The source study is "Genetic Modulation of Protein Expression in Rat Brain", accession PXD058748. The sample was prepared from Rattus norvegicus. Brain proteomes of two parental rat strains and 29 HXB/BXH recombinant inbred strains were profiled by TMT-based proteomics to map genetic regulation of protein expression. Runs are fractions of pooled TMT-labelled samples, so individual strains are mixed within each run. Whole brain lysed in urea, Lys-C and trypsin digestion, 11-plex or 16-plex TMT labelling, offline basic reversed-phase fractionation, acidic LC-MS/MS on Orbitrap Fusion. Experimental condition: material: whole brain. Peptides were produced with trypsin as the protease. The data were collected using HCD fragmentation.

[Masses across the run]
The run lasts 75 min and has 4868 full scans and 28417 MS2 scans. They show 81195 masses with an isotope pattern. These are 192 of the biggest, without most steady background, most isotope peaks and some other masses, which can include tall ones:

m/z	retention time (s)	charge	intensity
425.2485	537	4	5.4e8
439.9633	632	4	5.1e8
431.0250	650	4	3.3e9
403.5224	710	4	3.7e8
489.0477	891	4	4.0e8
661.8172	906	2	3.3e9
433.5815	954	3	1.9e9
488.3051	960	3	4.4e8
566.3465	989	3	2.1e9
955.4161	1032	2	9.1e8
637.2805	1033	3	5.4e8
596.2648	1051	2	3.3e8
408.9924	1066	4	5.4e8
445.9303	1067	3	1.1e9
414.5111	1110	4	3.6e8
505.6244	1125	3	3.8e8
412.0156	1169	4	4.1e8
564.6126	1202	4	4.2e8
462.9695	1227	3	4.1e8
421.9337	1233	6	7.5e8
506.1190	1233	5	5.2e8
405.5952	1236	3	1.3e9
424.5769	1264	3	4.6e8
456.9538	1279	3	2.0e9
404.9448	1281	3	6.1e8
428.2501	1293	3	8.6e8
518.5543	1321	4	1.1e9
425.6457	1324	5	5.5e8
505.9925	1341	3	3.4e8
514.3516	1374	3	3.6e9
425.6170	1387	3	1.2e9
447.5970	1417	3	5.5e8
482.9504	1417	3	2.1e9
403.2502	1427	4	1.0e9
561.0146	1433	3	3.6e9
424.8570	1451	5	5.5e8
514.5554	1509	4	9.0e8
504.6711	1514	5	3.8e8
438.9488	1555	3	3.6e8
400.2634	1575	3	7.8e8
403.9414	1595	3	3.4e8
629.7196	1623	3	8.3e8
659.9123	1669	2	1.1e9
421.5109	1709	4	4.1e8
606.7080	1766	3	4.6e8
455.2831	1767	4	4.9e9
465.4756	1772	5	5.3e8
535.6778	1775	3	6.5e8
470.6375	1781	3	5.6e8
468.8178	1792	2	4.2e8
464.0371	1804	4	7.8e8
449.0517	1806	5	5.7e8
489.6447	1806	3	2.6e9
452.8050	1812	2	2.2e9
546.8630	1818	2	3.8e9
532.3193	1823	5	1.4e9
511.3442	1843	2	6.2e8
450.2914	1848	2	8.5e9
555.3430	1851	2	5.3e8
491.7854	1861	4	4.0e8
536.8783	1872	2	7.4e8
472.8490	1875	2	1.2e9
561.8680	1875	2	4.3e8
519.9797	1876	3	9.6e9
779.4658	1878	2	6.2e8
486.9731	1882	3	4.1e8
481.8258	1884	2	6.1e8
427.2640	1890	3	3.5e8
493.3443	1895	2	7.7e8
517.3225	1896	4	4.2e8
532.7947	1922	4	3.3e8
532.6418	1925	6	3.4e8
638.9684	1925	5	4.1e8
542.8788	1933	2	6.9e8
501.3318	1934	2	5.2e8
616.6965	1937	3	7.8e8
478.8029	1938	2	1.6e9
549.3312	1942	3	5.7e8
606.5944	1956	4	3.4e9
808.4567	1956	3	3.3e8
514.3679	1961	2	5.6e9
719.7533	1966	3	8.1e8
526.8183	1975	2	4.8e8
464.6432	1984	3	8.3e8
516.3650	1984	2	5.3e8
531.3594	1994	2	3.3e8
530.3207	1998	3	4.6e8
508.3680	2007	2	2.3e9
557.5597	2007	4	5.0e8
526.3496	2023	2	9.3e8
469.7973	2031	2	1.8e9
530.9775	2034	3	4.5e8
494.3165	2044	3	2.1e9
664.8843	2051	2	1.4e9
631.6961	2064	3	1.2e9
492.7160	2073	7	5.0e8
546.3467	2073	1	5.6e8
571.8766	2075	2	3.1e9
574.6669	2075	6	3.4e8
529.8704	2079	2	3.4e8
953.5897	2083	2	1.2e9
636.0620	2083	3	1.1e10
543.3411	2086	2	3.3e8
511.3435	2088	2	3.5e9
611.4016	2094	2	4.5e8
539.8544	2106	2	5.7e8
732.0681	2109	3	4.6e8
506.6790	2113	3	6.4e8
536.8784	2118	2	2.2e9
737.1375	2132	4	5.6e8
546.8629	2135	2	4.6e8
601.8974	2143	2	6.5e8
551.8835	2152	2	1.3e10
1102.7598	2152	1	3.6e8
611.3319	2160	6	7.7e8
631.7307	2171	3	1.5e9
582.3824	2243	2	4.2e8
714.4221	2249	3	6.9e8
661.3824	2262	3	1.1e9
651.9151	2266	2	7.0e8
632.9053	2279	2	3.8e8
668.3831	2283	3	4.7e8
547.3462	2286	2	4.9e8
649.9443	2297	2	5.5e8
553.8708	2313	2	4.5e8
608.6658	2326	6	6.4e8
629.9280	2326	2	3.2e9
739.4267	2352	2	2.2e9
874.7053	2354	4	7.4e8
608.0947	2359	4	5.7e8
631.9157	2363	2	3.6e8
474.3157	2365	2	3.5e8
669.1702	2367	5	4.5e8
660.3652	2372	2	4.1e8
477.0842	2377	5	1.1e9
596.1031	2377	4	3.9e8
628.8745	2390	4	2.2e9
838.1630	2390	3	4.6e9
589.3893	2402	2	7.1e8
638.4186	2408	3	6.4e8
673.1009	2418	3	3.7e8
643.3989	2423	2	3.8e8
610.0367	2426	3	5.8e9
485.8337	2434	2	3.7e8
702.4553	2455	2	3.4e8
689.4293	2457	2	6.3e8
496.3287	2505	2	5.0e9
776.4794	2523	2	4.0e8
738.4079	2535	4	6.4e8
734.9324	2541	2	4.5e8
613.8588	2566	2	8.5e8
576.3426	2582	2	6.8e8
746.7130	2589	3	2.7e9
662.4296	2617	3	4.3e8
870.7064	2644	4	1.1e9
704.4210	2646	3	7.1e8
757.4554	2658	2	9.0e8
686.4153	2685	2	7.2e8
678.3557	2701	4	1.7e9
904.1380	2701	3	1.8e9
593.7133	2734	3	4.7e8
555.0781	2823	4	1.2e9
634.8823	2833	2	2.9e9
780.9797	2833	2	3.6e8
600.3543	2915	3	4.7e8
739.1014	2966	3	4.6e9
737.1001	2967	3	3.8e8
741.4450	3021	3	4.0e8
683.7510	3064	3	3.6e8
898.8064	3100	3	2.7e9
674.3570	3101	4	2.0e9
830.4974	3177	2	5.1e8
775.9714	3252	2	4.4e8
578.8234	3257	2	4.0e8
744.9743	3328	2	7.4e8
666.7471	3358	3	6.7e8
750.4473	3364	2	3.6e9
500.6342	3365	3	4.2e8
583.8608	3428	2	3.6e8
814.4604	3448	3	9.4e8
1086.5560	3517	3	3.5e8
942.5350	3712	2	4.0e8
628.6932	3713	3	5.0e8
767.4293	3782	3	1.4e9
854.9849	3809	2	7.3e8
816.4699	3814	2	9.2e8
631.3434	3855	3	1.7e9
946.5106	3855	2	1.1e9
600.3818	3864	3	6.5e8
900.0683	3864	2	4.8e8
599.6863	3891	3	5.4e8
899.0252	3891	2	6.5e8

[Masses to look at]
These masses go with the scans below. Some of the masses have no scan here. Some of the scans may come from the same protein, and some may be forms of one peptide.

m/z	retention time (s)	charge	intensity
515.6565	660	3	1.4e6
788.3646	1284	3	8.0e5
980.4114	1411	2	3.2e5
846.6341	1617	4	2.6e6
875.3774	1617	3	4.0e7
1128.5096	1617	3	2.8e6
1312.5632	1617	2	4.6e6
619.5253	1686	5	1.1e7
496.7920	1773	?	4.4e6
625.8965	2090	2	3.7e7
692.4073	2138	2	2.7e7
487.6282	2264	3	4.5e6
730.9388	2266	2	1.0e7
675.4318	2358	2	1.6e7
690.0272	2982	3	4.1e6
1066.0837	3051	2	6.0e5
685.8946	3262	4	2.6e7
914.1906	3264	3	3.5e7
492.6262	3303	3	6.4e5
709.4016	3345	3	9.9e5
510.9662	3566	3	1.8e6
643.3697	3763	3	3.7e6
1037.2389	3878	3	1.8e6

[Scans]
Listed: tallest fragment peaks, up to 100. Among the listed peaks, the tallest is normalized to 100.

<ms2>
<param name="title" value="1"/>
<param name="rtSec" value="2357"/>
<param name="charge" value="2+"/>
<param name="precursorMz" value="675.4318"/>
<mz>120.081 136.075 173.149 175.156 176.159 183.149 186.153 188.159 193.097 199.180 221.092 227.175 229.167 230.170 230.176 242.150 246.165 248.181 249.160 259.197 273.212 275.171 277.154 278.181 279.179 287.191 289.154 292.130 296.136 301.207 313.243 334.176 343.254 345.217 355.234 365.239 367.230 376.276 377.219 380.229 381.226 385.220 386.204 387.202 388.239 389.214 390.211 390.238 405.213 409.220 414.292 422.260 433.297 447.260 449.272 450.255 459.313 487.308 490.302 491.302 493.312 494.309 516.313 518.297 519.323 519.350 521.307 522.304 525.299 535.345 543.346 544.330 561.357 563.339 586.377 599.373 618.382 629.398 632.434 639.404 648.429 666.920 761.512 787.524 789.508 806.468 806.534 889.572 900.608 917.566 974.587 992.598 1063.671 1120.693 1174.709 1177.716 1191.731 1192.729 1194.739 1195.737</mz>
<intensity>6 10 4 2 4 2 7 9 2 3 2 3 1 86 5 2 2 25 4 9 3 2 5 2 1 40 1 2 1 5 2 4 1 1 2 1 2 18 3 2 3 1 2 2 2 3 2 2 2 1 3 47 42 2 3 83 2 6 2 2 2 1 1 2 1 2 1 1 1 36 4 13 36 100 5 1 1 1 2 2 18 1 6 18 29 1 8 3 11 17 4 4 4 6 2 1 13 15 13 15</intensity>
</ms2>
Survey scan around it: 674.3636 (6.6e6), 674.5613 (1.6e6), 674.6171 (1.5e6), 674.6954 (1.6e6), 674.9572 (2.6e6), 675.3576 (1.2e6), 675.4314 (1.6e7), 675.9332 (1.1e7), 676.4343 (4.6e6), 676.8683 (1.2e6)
Putative IDs:
#1 [TMT6plex]-GYLLLQGK[TMT6plex] - 98%
From: 25/26-hydroxycholesterol 7alpha-hydroxylase (Cyp7b1, A6IHA6)
Peak identities: 136.075 immonium Y, 199.180 internal LL-CO, 227.175 internal LL, 230.170 whole tag, 242.150 internal LQ, 249.160 internal YL-CO, 259.197 a1, 277.154 internal YL, 287.191 b1, 355.234 internal LLQ, 376.276 y1, 390.238 internal YLL, 422.260 a2, 433.297 y2, 450.255 b2, 535.345 a3, 543.346 y3-H2O, 544.330 y3-NH3, 561.357 y3, 563.339 b3, 666.920 p-NH3^2, 761.512 a5, 787.524 y5, 789.508 b5, 889.572 a6, 900.608 y6, 917.566 b6, 974.587 b7, 1063.671 y7

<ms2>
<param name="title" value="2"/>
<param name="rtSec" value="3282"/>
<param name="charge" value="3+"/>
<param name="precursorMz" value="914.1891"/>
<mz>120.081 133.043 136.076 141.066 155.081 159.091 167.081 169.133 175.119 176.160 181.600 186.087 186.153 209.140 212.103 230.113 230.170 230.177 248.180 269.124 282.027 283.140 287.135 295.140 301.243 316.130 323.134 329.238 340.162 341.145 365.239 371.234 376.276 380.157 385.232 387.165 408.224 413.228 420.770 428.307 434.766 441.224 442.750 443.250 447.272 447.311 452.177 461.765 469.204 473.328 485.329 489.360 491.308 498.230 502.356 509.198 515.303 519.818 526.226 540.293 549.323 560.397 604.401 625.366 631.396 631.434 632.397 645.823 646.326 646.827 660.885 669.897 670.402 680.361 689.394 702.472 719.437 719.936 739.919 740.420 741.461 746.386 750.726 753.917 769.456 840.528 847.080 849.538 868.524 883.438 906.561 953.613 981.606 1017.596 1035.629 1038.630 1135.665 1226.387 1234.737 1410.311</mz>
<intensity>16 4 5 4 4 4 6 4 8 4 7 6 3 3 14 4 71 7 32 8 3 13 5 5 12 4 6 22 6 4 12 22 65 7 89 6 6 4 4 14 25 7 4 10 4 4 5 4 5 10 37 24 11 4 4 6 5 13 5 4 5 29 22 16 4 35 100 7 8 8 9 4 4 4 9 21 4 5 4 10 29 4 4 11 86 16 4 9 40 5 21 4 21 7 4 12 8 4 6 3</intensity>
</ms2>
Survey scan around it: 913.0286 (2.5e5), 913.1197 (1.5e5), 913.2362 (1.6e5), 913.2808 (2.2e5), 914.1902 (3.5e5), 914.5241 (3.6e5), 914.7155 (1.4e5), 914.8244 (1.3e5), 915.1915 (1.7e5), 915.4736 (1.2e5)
Putative IDs:
#1 [TMT6plex]-VVGFHVLGPNAGEVTQGFAAALK[TMT6plex] - 99%
From: Thioredoxin reductase 1, cytoplasmic (Txnrd1, O89049)
Peak identities: 120.081 immonium F, 155.081 internal GP, 186.087 internal NA, 212.103 internal PN, 230.113 internal TQ, 230.170 whole tag, 269.124 internal GPN, 283.140 internal PNA, 287.135 internal TQG, 301.243 a1, 329.238 b1, 340.162 internal GPNA, 376.276 y1, 385.232 b5^2, 428.307 b2, 434.766 b6^2, 441.224 internal VGFH, 469.204 internal PNAGE, 485.329 b3, 489.360 y2, 491.308 b7^2, 519.818 b8^2, 560.397 y3, 604.401 a4, 625.366 b10^2, 631.434 y4, 632.397 b4, 660.885 b11^2, 689.394 b12^2, 702.472 y5, 741.461 a5, 753.917 b13^2, 769.456 b5, 840.528 a6, 849.538 y6, 868.524 b6, 906.561 y7, 953.613 a7, 981.606 b7, 1017.596 y8-NH3, 1038.630 b8, 1234.737 y10

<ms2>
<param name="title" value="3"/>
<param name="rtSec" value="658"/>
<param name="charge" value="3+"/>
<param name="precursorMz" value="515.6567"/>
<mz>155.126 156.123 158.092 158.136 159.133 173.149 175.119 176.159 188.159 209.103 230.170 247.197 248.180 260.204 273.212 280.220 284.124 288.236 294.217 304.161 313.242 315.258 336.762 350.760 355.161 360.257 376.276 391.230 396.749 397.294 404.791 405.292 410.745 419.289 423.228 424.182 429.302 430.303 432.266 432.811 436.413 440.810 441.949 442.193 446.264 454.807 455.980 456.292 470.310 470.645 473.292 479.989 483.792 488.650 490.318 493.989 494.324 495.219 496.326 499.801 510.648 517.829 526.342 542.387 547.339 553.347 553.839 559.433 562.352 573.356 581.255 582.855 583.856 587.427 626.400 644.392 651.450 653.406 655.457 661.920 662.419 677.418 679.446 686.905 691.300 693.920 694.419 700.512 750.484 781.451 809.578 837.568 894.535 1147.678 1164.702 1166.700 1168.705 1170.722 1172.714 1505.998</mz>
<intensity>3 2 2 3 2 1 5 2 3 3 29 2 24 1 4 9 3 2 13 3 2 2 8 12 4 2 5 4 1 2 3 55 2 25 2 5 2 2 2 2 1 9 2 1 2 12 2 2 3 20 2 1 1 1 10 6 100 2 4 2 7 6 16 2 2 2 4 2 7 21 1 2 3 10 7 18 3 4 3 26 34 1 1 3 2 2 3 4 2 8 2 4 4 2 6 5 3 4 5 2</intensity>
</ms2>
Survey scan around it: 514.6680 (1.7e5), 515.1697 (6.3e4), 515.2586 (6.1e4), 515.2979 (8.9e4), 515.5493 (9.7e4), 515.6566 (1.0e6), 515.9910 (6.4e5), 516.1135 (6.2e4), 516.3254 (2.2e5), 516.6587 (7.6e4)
Putative IDs:
#1 [TMT6plex]-K[TMT6plex]LHAM[Oxidation]NK[TMT6plex] - 90%
From: Kinesin-like protein KIF21A (Kif21a, D3ZCG2)
Peak identities: 230.170 whole tag, 294.217 b1^2, 350.760 b2^2, 376.276 y1, 391.230 y5-CH4SO^2, 419.289 b3^2, 423.228 y5^2, 454.807 b4^2, 473.292 y2-NH3, 490.318 y2, 494.324 p-CH4SO^3, 559.433 a1, 573.356 y3-CH4SO, 587.427 b1, 644.392 y4-CH4SO, 700.512 b2, 781.451 y5-CH4SO, 809.578 a3, 837.568 b3, 894.535 y6-CH4SO

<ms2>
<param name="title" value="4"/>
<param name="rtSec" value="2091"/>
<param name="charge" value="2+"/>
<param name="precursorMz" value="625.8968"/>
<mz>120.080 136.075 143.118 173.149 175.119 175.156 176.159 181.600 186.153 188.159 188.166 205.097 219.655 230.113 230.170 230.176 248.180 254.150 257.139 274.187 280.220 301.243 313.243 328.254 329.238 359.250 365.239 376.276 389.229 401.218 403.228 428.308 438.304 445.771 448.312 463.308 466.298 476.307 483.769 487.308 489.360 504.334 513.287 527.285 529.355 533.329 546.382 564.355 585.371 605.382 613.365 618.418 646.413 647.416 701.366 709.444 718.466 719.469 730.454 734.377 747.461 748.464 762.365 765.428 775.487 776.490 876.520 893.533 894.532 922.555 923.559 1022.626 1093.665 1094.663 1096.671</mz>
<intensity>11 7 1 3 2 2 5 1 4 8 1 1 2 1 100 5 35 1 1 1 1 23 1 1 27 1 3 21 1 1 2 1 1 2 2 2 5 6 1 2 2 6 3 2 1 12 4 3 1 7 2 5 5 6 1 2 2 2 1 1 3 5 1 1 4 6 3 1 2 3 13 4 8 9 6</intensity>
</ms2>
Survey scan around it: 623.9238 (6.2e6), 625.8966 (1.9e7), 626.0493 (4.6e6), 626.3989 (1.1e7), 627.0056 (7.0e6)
Putative IDs:
#1 [TMT6plex]-VFGLTQK[TMT6plex] - 99%
From: Integrin subunit alpha D (Itgam, A0A0G2K4L8)
Peak identities: 120.080 immonium F, 230.170 whole tag, 301.243 a1, 329.238 b1, 359.250 y1-NH3, 376.276 y1, 448.312 a2, 476.307 b2, 487.308 y2-NH3, 504.334 y2, 533.329 b3, 605.382 y3, 618.418 a4, 646.413 b4, 718.466 y4, 719.469 a5, 747.461 b5, 775.487 y5, 922.555 y6

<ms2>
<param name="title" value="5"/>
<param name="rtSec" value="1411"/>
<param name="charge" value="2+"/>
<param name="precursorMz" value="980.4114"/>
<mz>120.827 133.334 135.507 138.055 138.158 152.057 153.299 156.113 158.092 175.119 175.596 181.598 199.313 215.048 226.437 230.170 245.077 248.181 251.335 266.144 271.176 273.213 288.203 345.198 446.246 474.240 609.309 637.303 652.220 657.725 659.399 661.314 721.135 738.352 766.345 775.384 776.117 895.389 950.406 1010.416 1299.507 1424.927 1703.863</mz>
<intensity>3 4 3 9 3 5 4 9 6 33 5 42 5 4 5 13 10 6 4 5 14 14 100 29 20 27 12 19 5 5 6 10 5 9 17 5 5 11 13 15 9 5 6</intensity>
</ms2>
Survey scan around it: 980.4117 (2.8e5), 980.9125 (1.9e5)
Putative IDs:
#1 [TMT6plex]-DEYEEDSSDEEDIR - 99%
From: Ribosome biogenesis protein BOP1 (Bop1, Q562C2)
Peak identities: 158.092 y1-NH3, 175.119 y1, 230.170 whole tag, 245.077 internal ED, 271.176 y2-NH3, 288.203 y2, 345.198 b1, 446.246 a2, 474.240 b2, 609.309 a3, 637.303 b3, 661.314 y5, 738.352 a4, 766.345 b4, 895.389 b5, 950.406 y8, 1010.416 b6, 1299.507 b9

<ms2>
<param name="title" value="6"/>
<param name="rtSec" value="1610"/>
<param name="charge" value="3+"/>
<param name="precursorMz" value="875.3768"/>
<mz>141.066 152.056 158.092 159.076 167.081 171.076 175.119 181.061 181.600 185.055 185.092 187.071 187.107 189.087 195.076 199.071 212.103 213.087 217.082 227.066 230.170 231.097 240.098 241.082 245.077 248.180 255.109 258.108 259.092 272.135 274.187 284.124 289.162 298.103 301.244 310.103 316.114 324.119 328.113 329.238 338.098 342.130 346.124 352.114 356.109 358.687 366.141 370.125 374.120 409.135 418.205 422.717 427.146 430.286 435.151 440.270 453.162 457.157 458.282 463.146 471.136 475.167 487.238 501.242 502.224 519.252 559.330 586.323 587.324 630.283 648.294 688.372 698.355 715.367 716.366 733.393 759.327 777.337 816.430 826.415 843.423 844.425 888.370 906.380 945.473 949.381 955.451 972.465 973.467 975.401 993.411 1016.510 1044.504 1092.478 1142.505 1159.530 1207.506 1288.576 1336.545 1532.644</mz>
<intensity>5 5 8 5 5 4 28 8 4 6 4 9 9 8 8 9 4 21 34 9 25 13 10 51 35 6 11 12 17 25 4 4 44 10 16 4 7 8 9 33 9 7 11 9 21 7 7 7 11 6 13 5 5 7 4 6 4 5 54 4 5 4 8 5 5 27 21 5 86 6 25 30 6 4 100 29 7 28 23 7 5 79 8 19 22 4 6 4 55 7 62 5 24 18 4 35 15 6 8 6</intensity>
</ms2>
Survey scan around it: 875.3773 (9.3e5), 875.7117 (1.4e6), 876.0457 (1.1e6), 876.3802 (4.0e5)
Putative IDs:
#1 [TMT6plex]-VEEEQEADEEDVSEEETENR - 99%
From: Thioredoxin-related transmembrane protein 1 (Tmx1, A0A8I6A1Z5)
Peak identities: 158.092 y1-NH3, 159.076 internal AD-CO, 175.119 y1, 187.071 internal AD, 187.107 internal VS, 189.087 internal SE-CO, 199.071 internal SE-H2O, 213.087 internal ET-H2O, 217.082 internal SE, 227.066 internal DE-H2O, 230.170 whole tag, 231.097 internal ET, 240.098 internal EQ-H2O, 241.082 internal EE-H2O, 245.077 internal DE, 258.108 internal EQ, 259.092 internal EE, 272.135 y2-NH3, 289.162 y2, 298.103 internal EAD-H2O, 301.244 a1, 316.114 internal EAD, 328.113 internal SEE-H2O, 329.238 b1, 346.124 internal SEE, 356.109 internal DEE-H2O, 374.120 internal DEE, 418.205 y3, 430.286 a2, 440.270 b2-H2O, 458.282 b2, 475.167 internal SEEE, 501.242 y4-H2O, 502.224 y4-NH3, 519.252 y4, 559.330 a3, 587.324 b3, 630.283 y5-H2O, 648.294 y5, 688.372 a4, 698.355 b4-H2O, 716.366 b4, 759.327 y6-H2O, 777.337 y6, 816.430 a5, 826.415 b5-H2O, 844.425 b5, 888.370 y7-H2O, 906.380 y7, 945.473 a6, 955.451 b6-H2O, 973.467 b6, 975.401 y8-H2O, 993.411 y8, 1016.510 a7, 1044.504 b7, 1092.478 y9, 1142.505 b8-NH3, 1159.530 b8, 1207.506 y10, 1288.576 b9, 1336.545 y11, 1532.644 b11

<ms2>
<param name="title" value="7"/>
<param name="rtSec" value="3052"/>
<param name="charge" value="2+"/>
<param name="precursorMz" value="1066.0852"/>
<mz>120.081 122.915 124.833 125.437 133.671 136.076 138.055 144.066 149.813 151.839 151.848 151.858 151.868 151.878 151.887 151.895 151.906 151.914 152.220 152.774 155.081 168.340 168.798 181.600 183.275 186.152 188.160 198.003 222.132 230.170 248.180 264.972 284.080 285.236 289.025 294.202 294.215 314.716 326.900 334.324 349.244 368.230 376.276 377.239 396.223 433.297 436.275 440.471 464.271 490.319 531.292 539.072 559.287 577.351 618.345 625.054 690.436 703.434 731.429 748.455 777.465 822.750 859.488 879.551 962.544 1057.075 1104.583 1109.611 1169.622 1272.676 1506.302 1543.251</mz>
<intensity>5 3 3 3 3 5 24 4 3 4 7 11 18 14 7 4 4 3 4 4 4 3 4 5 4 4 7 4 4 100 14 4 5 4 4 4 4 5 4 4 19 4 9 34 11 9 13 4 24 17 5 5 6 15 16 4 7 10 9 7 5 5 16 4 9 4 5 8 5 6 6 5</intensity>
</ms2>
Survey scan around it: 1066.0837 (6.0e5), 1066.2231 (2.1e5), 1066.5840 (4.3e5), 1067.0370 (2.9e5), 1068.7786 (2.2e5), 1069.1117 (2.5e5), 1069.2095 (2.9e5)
Putative IDs:
#1 [TMT6plex]-FSPGLQYFGQSLSGGK[TMT6plex] - 99%
From: Integrin subunit alpha D (Itgam, A0A0G2K4L8)
Peak identities: 120.081 immonium F, 136.076 immonium Y, 230.170 whole tag, 349.244 a1, 376.276 y1, 377.239 b1, 396.223 internal PGLQ, 433.297 y2, 436.275 a2, 464.271 b2, 490.319 y3, 559.287 internal PGLQY, 577.351 y4, 618.345 b4, 690.436 y5, 703.434 a5, 731.429 b5, 777.465 y6, 859.488 b6, 962.544 y8, 1057.075 p-H2O^2, 1109.611 y9, 1169.622 b8, 1272.676 y10

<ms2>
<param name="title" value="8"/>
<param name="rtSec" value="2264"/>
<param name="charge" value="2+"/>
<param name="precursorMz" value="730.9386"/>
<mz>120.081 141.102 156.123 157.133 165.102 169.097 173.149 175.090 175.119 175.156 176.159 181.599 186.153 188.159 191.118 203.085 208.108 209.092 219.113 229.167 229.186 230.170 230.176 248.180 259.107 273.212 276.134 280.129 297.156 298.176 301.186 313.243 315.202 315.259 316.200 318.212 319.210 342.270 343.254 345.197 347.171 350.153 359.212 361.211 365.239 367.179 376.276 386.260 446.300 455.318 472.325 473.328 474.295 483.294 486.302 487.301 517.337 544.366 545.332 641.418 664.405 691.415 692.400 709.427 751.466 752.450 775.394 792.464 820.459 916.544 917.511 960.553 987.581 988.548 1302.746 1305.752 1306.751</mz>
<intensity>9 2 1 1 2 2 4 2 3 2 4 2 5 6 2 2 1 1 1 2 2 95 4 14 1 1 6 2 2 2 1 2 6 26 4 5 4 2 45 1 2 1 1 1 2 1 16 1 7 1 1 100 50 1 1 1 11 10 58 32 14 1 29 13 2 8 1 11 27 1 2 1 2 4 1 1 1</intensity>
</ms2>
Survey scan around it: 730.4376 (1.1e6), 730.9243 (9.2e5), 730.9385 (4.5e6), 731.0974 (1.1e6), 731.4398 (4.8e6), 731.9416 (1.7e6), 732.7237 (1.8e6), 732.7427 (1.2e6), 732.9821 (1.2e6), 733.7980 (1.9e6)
Putative IDs:
#1 [TMT6plex]-LMAFQPAPK[TMT6plex] - 99%
From: Pyrroline-5-carboxylate reductase 2 (Pycr2, Q6AY23)
Peak identities: 120.081 immonium F, 141.102 internal PA-CO, 169.097 internal PA, 175.090 internal MA-CO, 191.118 internal AF-CO, 203.085 internal MA, 219.113 internal AF, 230.170 whole tag, 276.134 internal FQ, 297.156 internal QPA, 315.259 a1, 343.254 b1, 347.171 internal AFQ, 350.153 internal MAF, 376.276 y1, 446.300 a2, 455.318 y2-H2O, 473.328 y2, 474.295 b2, 517.337 a3, 544.366 y3, 545.332 b3, 641.418 y4, 664.405 a4, 692.400 b4, 752.450 y5-NH3, 792.464 a5, 820.459 b5, 916.544 y6, 917.511 b6, 960.553 a7, 987.581 y7, 988.548 b7

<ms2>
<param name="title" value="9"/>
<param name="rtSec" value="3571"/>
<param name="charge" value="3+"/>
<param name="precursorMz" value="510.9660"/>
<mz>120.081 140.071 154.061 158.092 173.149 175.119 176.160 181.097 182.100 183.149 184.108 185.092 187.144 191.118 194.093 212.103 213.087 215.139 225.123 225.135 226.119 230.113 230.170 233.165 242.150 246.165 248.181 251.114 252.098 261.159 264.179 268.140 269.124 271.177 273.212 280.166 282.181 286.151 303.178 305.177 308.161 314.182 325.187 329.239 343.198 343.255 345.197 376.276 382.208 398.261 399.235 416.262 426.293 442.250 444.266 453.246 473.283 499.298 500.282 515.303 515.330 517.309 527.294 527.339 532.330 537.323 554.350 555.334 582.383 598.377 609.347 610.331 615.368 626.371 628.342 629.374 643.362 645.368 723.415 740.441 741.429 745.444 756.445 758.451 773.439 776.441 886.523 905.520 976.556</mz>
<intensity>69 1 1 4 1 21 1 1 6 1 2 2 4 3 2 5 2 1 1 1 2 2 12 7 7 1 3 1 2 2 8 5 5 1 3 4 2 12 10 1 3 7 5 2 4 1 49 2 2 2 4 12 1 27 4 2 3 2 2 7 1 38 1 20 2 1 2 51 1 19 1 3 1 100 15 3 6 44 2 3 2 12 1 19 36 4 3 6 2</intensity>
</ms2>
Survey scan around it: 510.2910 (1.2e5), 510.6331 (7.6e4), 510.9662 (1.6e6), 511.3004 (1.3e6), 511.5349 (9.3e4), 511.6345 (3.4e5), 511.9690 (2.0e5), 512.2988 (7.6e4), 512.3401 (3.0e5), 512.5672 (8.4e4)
Putative IDs:
#1 [TMT6plex]-DPLAFLQTLQR - 99%
From: 25/26-hydroxycholesterol 7alpha-hydroxylase (Cyp7b1, A6IHA6)
Peak identities: 120.081 immonium F, 158.092 y1-NH3, 175.119 y1, 187.144 internal TL-CO, 212.103 internal QT-H2O, 215.139 internal TL, 230.113 internal QT, 230.170 whole tag, 233.165 internal FL-CO, 242.150 internal LQ, 261.159 internal FL, 282.181 internal PLA, 286.151 y2-NH3, 303.178 y2, 314.182 y5-H2O^2, 325.187 internal LQT-H2O, 343.198 internal LQT, 345.197 b1, 399.235 y3-NH3, 416.262 y3, 442.250 b2, 499.298 y4-H2O, 500.282 y4-NH3, 517.309 y4, 527.339 a3, 537.323 b3-H2O, 555.334 b3, 598.377 a4, 626.371 b4, 628.342 y5-NH3, 645.368 y5, 740.441 y6-H2O, 741.429 y6-NH3, 745.444 a5, 758.451 y6, 773.439 b5, 886.523 b6, 905.520 y7, 976.556 y8

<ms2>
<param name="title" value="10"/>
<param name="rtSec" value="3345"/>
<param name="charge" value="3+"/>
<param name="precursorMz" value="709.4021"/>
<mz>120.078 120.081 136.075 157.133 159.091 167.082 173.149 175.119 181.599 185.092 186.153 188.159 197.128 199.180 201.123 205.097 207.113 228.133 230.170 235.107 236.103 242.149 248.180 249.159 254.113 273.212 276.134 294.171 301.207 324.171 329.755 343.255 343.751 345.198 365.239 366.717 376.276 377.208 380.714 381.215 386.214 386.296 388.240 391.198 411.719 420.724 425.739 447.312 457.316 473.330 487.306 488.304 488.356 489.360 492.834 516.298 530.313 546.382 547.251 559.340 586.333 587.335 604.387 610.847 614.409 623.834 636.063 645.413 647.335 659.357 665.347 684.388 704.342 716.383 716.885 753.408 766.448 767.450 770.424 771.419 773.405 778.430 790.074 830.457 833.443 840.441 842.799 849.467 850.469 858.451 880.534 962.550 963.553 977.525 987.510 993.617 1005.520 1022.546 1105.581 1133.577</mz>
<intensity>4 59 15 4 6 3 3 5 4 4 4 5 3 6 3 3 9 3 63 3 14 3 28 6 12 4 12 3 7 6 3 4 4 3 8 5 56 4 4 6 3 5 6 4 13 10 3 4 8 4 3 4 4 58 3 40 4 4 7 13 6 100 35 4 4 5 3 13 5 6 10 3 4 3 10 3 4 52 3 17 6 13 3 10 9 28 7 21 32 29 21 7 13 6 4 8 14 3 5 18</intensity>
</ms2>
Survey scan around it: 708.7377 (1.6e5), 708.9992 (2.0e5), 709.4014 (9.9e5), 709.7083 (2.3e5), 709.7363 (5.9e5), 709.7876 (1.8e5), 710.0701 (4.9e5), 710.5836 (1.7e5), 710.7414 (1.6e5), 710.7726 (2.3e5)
Putative IDs:
#1 [TMT6plex]-ASQAPSSFQLLYDLK[TMT6plex] - 99%
From: C-1-tetrahydrofolate synthase, cytoplasmic (Mthfd1, P27653)
Peak identities: 120.081 immonium F, 136.075 immonium Y, 167.082 internal PS-H2O, 185.092 internal PS, 207.113 internal SF-CO, 230.170 whole tag, 235.107 internal SF, 242.149 internal QL, 273.212 a1, 276.134 internal FQ, 301.207 b1, 376.276 y1, 388.240 b2, 488.304 a3, 489.360 y2, 516.298 b3, 547.251 internal PSSFQ, 559.340 a4, 587.335 b4, 604.387 y3, 684.388 b5, 753.408 b6-H2O, 767.450 y4, 771.419 b6, 830.457 a7, 840.441 b7-H2O, 858.451 b7, 880.534 y5, 977.525 a8, 987.510 b8-H2O, 993.617 y6, 1005.520 b8, 1105.581 a9, 1133.577 b9

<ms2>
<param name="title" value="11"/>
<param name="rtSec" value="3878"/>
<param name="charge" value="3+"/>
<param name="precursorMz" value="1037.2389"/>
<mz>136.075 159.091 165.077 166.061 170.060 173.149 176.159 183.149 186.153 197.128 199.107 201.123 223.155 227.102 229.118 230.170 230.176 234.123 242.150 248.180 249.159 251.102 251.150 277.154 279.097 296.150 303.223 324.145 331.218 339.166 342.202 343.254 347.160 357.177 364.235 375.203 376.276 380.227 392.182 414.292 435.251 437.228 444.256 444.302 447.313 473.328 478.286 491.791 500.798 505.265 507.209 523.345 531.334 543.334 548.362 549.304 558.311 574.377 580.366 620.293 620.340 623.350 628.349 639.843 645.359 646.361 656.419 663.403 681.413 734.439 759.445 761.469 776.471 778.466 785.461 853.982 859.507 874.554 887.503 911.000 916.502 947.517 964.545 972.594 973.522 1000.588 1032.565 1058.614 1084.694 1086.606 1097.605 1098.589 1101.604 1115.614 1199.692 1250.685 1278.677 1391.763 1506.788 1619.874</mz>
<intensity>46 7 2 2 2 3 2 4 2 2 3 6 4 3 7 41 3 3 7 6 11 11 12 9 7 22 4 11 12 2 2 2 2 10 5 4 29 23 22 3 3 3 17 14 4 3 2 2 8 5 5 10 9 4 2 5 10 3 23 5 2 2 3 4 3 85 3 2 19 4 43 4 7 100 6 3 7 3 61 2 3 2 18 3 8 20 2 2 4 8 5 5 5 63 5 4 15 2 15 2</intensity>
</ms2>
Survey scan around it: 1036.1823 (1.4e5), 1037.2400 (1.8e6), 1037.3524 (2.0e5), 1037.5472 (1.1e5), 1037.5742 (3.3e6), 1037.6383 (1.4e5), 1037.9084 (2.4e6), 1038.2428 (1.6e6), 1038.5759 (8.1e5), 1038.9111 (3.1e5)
Putative IDs:
#1 [TMT6plex]-TLSDLQLDYLDLYLIHWPTGFK[TMT6plex] - 99%
From: Aldo-keto reductase family 1 member B1 (Akr1b1, P07943)
Peak identities: 136.075 immonium Y, 159.091 immonium W, 199.107 internal PT, 201.123 internal LS, 223.155 internal IH-CO, 229.118 internal DL, 230.170 whole tag, 242.150 internal LQ, 249.159 internal YL-CO, 251.102 internal DY-CO, 251.150 internal IH, 277.154 internal YL, 279.097 internal DY, 296.150 internal HW-CO, 303.223 a1, 324.145 internal HW, 331.218 b1, 342.202 internal LDL, 357.177 internal DLQ, 364.235 internal LIH, 376.276 y1, 392.182 internal LDY, 437.228 internal IHW, 444.302 b2, 505.265 internal LDYL, 507.209 internal DYLD, 523.345 y2, 531.334 b3, 580.366 y3, 628.349 b4-H2O, 646.361 b4, 663.403 y4-H2O, 681.413 y4, 759.445 b5, 778.466 y5, 859.507 a6, 887.503 b6, 947.517 y6-NH3, 964.545 y6, 972.594 a7, 1000.588 b7, 1097.605 b8-H2O, 1098.589 b8-NH3, 1101.604 y7, 1115.614 b8, 1250.685 a9, 1278.677 b9, 1391.763 b10, 1506.788 b11, 1619.874 b12

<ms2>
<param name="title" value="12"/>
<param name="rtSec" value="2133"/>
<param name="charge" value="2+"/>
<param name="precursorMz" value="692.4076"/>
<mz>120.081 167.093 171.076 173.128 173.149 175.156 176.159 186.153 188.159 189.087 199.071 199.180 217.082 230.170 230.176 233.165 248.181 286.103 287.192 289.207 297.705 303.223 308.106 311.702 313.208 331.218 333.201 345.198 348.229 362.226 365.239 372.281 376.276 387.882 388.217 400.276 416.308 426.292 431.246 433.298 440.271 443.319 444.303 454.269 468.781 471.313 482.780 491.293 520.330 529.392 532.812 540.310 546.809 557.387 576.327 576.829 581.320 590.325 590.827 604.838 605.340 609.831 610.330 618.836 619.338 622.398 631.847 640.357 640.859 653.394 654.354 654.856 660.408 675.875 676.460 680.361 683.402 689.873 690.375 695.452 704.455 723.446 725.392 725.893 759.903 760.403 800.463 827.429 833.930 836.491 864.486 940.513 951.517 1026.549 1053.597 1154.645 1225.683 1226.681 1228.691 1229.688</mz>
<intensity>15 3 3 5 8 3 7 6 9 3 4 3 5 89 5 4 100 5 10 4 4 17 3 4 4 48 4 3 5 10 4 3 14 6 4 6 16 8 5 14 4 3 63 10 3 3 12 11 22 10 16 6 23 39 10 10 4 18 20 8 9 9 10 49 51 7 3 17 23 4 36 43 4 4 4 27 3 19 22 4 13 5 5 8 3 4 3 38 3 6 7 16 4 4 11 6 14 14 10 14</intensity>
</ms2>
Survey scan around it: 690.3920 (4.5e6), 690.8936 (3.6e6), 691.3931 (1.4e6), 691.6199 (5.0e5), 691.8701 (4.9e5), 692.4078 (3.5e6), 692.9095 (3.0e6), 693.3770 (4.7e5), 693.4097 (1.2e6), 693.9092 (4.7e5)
Putative IDs:
#1 [TMT6plex]-TLIFC[Carbamidomethyl]SGK[TMT6plex] - 99%
From: 2-oxoadipate dehydrogenase complex component E1 (Dhtkd1, Q4KLP0)
Peak identities: 120.081 immonium F, 230.170 whole tag, 303.223 a1, 331.218 b1, 376.276 y1, 416.308 a2, 426.292 b2-H2O, 433.298 y2, 444.303 b2, 520.330 y3, 529.392 a3, 557.387 b3, 676.460 a4, 680.361 y4, 683.402 p-H2O^2, 704.455 b4, 827.429 y5, 836.491 a5, 864.486 b5, 940.513 y6, 951.517 b6, 1053.597 y7

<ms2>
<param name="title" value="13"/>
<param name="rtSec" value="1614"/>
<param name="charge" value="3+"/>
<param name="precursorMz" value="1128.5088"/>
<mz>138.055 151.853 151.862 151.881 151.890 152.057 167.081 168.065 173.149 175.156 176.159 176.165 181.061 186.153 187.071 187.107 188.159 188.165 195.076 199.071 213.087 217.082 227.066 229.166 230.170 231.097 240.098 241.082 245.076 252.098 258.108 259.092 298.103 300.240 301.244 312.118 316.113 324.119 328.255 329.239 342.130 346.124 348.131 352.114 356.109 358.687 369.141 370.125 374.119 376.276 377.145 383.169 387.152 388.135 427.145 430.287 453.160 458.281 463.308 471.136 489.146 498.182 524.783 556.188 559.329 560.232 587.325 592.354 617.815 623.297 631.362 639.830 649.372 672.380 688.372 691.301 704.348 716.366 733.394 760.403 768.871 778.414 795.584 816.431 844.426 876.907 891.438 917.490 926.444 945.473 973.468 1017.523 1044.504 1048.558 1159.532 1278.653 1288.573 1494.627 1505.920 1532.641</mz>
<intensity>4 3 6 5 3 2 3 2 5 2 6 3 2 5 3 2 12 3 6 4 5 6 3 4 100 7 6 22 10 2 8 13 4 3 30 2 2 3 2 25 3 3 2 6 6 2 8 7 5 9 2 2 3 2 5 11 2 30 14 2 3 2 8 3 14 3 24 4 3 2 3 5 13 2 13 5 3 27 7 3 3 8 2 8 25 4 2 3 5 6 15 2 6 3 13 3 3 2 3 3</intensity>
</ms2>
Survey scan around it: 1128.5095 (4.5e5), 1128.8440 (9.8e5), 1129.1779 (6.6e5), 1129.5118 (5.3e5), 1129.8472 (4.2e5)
Compared with scan 6, this peptide measures about 759.40 Da heavier. Shared peaks include scan 6's b3, b4, b5, b6, b7, b8, b9 and b11. Shifted by that mass: scan 6's y2 to 1048.558 (y7 here), y4 to 1278.653 (y9 here).
Putative IDs:
#1 [TMT6plex]-VEEEQEADEEDVSEEETENREGESK[TMT6plex] - 99%
From: Thioredoxin-related transmembrane protein 1 (Tmx1, A0A8I6A1Z5)
Peak identities: 187.071 internal AD, 187.107 internal VS, 199.071 internal SE-H2O, 213.087 internal ET-H2O, 217.082 internal SE, 227.066 internal DE-H2O, 230.170 whole tag, 231.097 internal ET, 240.098 internal EQ-H2O, 241.082 internal EE-H2O, 245.076 internal DE, 258.108 internal EQ, 259.092 internal EE, 298.103 internal EAD-H2O, 301.244 a1, 316.113 internal EAD, 329.239 b1, 346.124 internal SEE, 356.109 internal DEE-H2O, 369.141 internal EEQ-H2O, 370.125 internal EEE-H2O, 374.119 internal DEE, 376.276 y1, 387.152 internal EEQ, 388.135 internal EEE, 430.287 a2, 458.281 b2, 463.308 y2, 489.146 internal DEED, 524.783 y7^2, 559.329 a3, 587.325 b3, 592.354 y3, 631.362 y4-H2O, 639.830 y9^2, 649.372 y4, 688.372 a4, 704.348 y10^2, 716.366 b4, 760.403 y5-H2O, 768.871 y11^2, 778.414 y5, 816.431 a5, 844.426 b5, 876.907 y13^2, 917.490 y6-NH3, 926.444 y14^2, 945.473 a6, 973.468 b6, 1044.504 b7, 1048.558 y7, 1159.532 b8, 1278.653 y9, 1288.573 b9, 1532.641 b11

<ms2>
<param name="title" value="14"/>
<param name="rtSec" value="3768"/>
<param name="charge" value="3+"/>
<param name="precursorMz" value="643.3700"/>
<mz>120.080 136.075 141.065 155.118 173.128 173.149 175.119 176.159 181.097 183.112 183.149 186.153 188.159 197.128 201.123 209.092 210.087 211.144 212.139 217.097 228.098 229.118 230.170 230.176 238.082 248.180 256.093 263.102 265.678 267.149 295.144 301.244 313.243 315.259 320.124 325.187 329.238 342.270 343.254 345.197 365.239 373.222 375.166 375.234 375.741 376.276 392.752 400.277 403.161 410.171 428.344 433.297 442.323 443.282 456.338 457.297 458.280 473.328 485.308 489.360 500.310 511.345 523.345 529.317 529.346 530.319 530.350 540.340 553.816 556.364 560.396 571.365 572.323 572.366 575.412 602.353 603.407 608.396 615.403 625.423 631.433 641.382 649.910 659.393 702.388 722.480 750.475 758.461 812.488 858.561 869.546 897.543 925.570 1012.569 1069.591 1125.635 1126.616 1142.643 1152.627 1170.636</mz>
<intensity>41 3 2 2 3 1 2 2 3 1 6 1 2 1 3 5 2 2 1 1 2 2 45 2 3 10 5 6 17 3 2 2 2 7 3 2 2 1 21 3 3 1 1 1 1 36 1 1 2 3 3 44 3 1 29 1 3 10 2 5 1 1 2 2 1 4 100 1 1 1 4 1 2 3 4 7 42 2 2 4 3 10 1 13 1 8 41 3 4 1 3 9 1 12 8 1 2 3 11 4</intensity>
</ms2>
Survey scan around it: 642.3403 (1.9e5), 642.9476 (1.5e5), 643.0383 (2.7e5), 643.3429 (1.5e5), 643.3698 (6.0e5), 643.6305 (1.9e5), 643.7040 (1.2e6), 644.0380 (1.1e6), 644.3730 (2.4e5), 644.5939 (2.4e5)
Putative IDs:
#1 [TMT6plex]-LIFFFDGTVEPGK[TMT6plex] - 99%
From: Constitutive coactivator of peroxisome proliferator-activated receptor gamma (Fam120b, A0A0G2K8J8)
Peak identities: 120.080 immonium F, 173.128 internal TV-CO, 183.112 internal TV-H2O, 201.123 internal TV, 229.118 internal VE, 230.170 whole tag, 263.102 internal FD, 265.678 y3^2, 267.149 internal FF-CO, 295.144 internal FF, 315.259 a1, 320.124 internal FDG, 343.254 b1, 376.276 y1, 410.171 internal FFD, 428.344 a2, 433.297 y2, 456.338 b2, 530.350 y3, 575.412 a3, 603.407 b3, 641.382 y4-H2O, 659.393 y4, 722.480 a4, 750.475 b4, 758.461 y5, 869.546 a5, 897.543 b5, 1012.569 b6, 1069.591 b7, 1142.643 a8, 1152.627 b8-H2O, 1170.636 b8

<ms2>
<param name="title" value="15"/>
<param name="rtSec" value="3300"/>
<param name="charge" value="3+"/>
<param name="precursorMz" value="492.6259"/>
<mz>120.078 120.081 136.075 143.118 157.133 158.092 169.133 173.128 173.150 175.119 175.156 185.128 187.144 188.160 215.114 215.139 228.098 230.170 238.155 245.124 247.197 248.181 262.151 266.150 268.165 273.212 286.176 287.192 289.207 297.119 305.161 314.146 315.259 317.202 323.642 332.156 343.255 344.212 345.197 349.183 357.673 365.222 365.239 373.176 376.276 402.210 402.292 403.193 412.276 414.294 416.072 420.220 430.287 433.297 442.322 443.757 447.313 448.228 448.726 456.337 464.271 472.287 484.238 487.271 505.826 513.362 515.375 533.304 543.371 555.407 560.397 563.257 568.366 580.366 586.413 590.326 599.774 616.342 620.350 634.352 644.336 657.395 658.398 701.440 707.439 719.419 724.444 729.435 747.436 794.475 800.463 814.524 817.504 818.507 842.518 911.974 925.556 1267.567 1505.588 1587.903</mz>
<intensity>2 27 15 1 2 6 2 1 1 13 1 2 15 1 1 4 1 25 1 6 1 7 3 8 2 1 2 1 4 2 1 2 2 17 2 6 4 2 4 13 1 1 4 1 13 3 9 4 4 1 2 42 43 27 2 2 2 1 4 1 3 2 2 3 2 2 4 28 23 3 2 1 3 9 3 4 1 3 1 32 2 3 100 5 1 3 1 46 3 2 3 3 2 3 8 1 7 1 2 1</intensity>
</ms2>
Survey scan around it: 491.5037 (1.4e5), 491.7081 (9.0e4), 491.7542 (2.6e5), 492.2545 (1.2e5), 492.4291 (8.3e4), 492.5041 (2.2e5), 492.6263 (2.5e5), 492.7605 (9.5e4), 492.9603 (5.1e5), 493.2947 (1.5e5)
Putative IDs:
#1 [TMT6plex]-SLLDALTLASSR - 99%
From: ATP-sensitive inward rectifier potassium channel 11 (Kcnj11, P70673)
Peak identities: 157.133 internal AL-CO, 158.092 y1-NH3, 175.119 y1, 185.128 internal AL, 187.144 internal LT-CO, 215.139 internal LT, 230.170 whole tag, 245.124 y2-NH3, 262.151 y2, 268.165 internal ALT-H2O, 286.176 internal ALT, 289.207 a1, 317.202 b1, 332.156 y3-NH3, 349.183 y3, 402.210 y4-H2O, 402.292 a2, 403.193 y4-NH3, 412.276 b2-H2O, 420.220 y4, 430.287 b2, 515.375 a3, 533.304 y5, 543.371 b3, 616.342 y6-H2O, 634.352 y6, 658.398 b4, 701.440 a5, 729.435 b5, 747.436 y7, 800.463 y8-H2O, 814.524 a6, 842.518 b6, 925.556 b7-H2O

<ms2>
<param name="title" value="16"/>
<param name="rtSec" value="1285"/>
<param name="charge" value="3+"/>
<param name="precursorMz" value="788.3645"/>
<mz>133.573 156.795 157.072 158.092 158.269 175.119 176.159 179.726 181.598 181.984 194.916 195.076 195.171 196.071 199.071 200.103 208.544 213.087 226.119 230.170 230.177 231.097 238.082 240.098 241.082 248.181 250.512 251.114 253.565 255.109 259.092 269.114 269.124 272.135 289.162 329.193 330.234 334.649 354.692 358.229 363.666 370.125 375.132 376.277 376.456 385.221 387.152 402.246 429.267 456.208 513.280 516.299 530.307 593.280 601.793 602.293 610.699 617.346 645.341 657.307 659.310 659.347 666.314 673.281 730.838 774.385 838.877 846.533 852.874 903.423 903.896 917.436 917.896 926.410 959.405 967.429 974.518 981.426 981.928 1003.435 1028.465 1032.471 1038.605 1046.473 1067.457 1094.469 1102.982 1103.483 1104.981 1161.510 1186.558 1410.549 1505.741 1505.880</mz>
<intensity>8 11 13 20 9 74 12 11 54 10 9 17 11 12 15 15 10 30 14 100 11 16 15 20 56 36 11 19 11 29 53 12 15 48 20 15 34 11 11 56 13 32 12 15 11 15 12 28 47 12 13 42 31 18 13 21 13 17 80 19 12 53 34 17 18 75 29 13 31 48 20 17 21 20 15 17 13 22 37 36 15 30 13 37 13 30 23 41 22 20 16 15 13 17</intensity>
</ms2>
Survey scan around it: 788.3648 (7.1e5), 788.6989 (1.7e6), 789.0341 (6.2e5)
Putative IDs:
#1 [TMT6plex]-QASEEEEEREEEEQLNR - 99%
From: pre-rRNA 2'-O-ribose RNA methyltransferase FTSJ3 (Ftsj3, Q5RJT2)
Peak identities: 158.092 y1-NH3, 175.119 y1, 230.170 whole tag, 231.097 internal EE-CO, 241.082 internal EE-H2O, 259.092 internal EE, 272.135 y2-NH3, 289.162 y2, 330.234 a1, 358.229 b1, 385.221 y3-NH3, 387.152 internal EEQ, 402.246 y3, 429.267 b2, 513.280 y4-NH3, 516.299 b3, 530.307 y4, 593.280 y9-NH3^2, 601.793 y9^2, 617.346 a4, 645.341 b4, 657.307 y10-H2O^2, 659.310 b9^2, 659.347 y5, 666.314 y10^2, 730.838 y11^2, 774.385 b5, 852.874 b12^2, 903.423 b6, 917.436 y7, 959.405 y15-NH3^2, 981.426 b14^2, 981.928 b14^2+i, 1003.435 y16^2, 1028.465 y8-H2O, 1032.471 b7, 1046.473 y8, 1161.510 b8

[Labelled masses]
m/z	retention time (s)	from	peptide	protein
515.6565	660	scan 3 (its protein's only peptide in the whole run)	[TMT6plex]-K[TMT6plex]LHAM[Oxidation]NK[TMT6plex]	Kif21a (rests on one peptide)
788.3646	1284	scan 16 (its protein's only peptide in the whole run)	[TMT6plex]-QASEEEEEREEEEQLNR	Ftsj3 (rests on one peptide)
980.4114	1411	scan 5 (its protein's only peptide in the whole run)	[TMT6plex]-DEYEEDSSDEEDIR	Bop1 (rests on one peptide)
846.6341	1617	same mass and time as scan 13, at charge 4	[TMT6plex]-VEEEQEADEEDVSEEETENREGESK[TMT6plex]	Tmx1
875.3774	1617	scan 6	[TMT6plex]-VEEEQEADEEDVSEEETENR	Tmx1
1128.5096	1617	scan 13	[TMT6plex]-VEEEQEADEEDVSEEETENREGESK[TMT6plex]	Tmx1
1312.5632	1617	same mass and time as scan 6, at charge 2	[TMT6plex]-VEEEQEADEEDVSEEETENR	Tmx1
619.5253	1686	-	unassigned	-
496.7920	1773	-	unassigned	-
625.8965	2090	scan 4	[TMT6plex]-VFGLTQK[TMT6plex]	Itgam
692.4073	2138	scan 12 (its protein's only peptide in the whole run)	[TMT6plex]-TLIFC[Carbamidomethyl]SGK[TMT6plex]	Dhtkd1 (rests on one peptide)
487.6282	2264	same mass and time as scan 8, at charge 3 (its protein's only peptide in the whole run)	[TMT6plex]-LMAFQPAPK[TMT6plex]	Pycr2 (rests on one peptide)
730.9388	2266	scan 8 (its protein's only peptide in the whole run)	[TMT6plex]-LMAFQPAPK[TMT6plex]	Pycr2 (rests on one peptide)
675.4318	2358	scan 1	[TMT6plex]-GYLLLQGK[TMT6plex]	Cyp7b1
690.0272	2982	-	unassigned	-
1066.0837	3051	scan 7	[TMT6plex]-FSPGLQYFGQSLSGGK[TMT6plex]	Itgam
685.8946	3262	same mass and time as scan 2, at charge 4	[TMT6plex]-VVGFHVLGPNAGEVTQGFAAALK[TMT6plex]	Txnrd1
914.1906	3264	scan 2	[TMT6plex]-VVGFHVLGPNAGEVTQGFAAALK[TMT6plex]	Txnrd1
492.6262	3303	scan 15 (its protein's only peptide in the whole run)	[TMT6plex]-SLLDALTLASSR	Kcnj11 (rests on one peptide)
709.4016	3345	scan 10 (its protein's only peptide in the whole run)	[TMT6plex]-ASQAPSSFQLLYDLK[TMT6plex]	Mthfd1 (rests on one peptide)
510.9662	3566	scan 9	[TMT6plex]-DPLAFLQTLQR	Cyp7b1
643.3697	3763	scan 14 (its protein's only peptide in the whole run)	[TMT6plex]-LIFFFDGTVEPGK[TMT6plex]	Fam120b (rests on one peptide)
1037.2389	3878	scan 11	[TMT6plex]-TLSDLQLDYLDLYLIHWPTGFK[TMT6plex]	Akr1b1

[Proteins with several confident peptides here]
- Scans 1 and 9: 2 peptides of 25/26-hydroxycholesterol 7alpha-hydroxylase (Cyp7b1, A6IHA6). These scans cover residues 63-73 and 139-146 of its 507 residues.
- Scans 4 and 7: 2 peptides of Integrin subunit alpha D (Itgam, A0A0G2K4L8). These scans cover residues 577-592 and 705-711 of its 1152 residues.
- Scans 6 and 13: 2 peptides of Thioredoxin-related transmembrane protein 1 (Tmx1, A0A8I6A1Z5). These scans cover residues 303-327 of its 348 residues.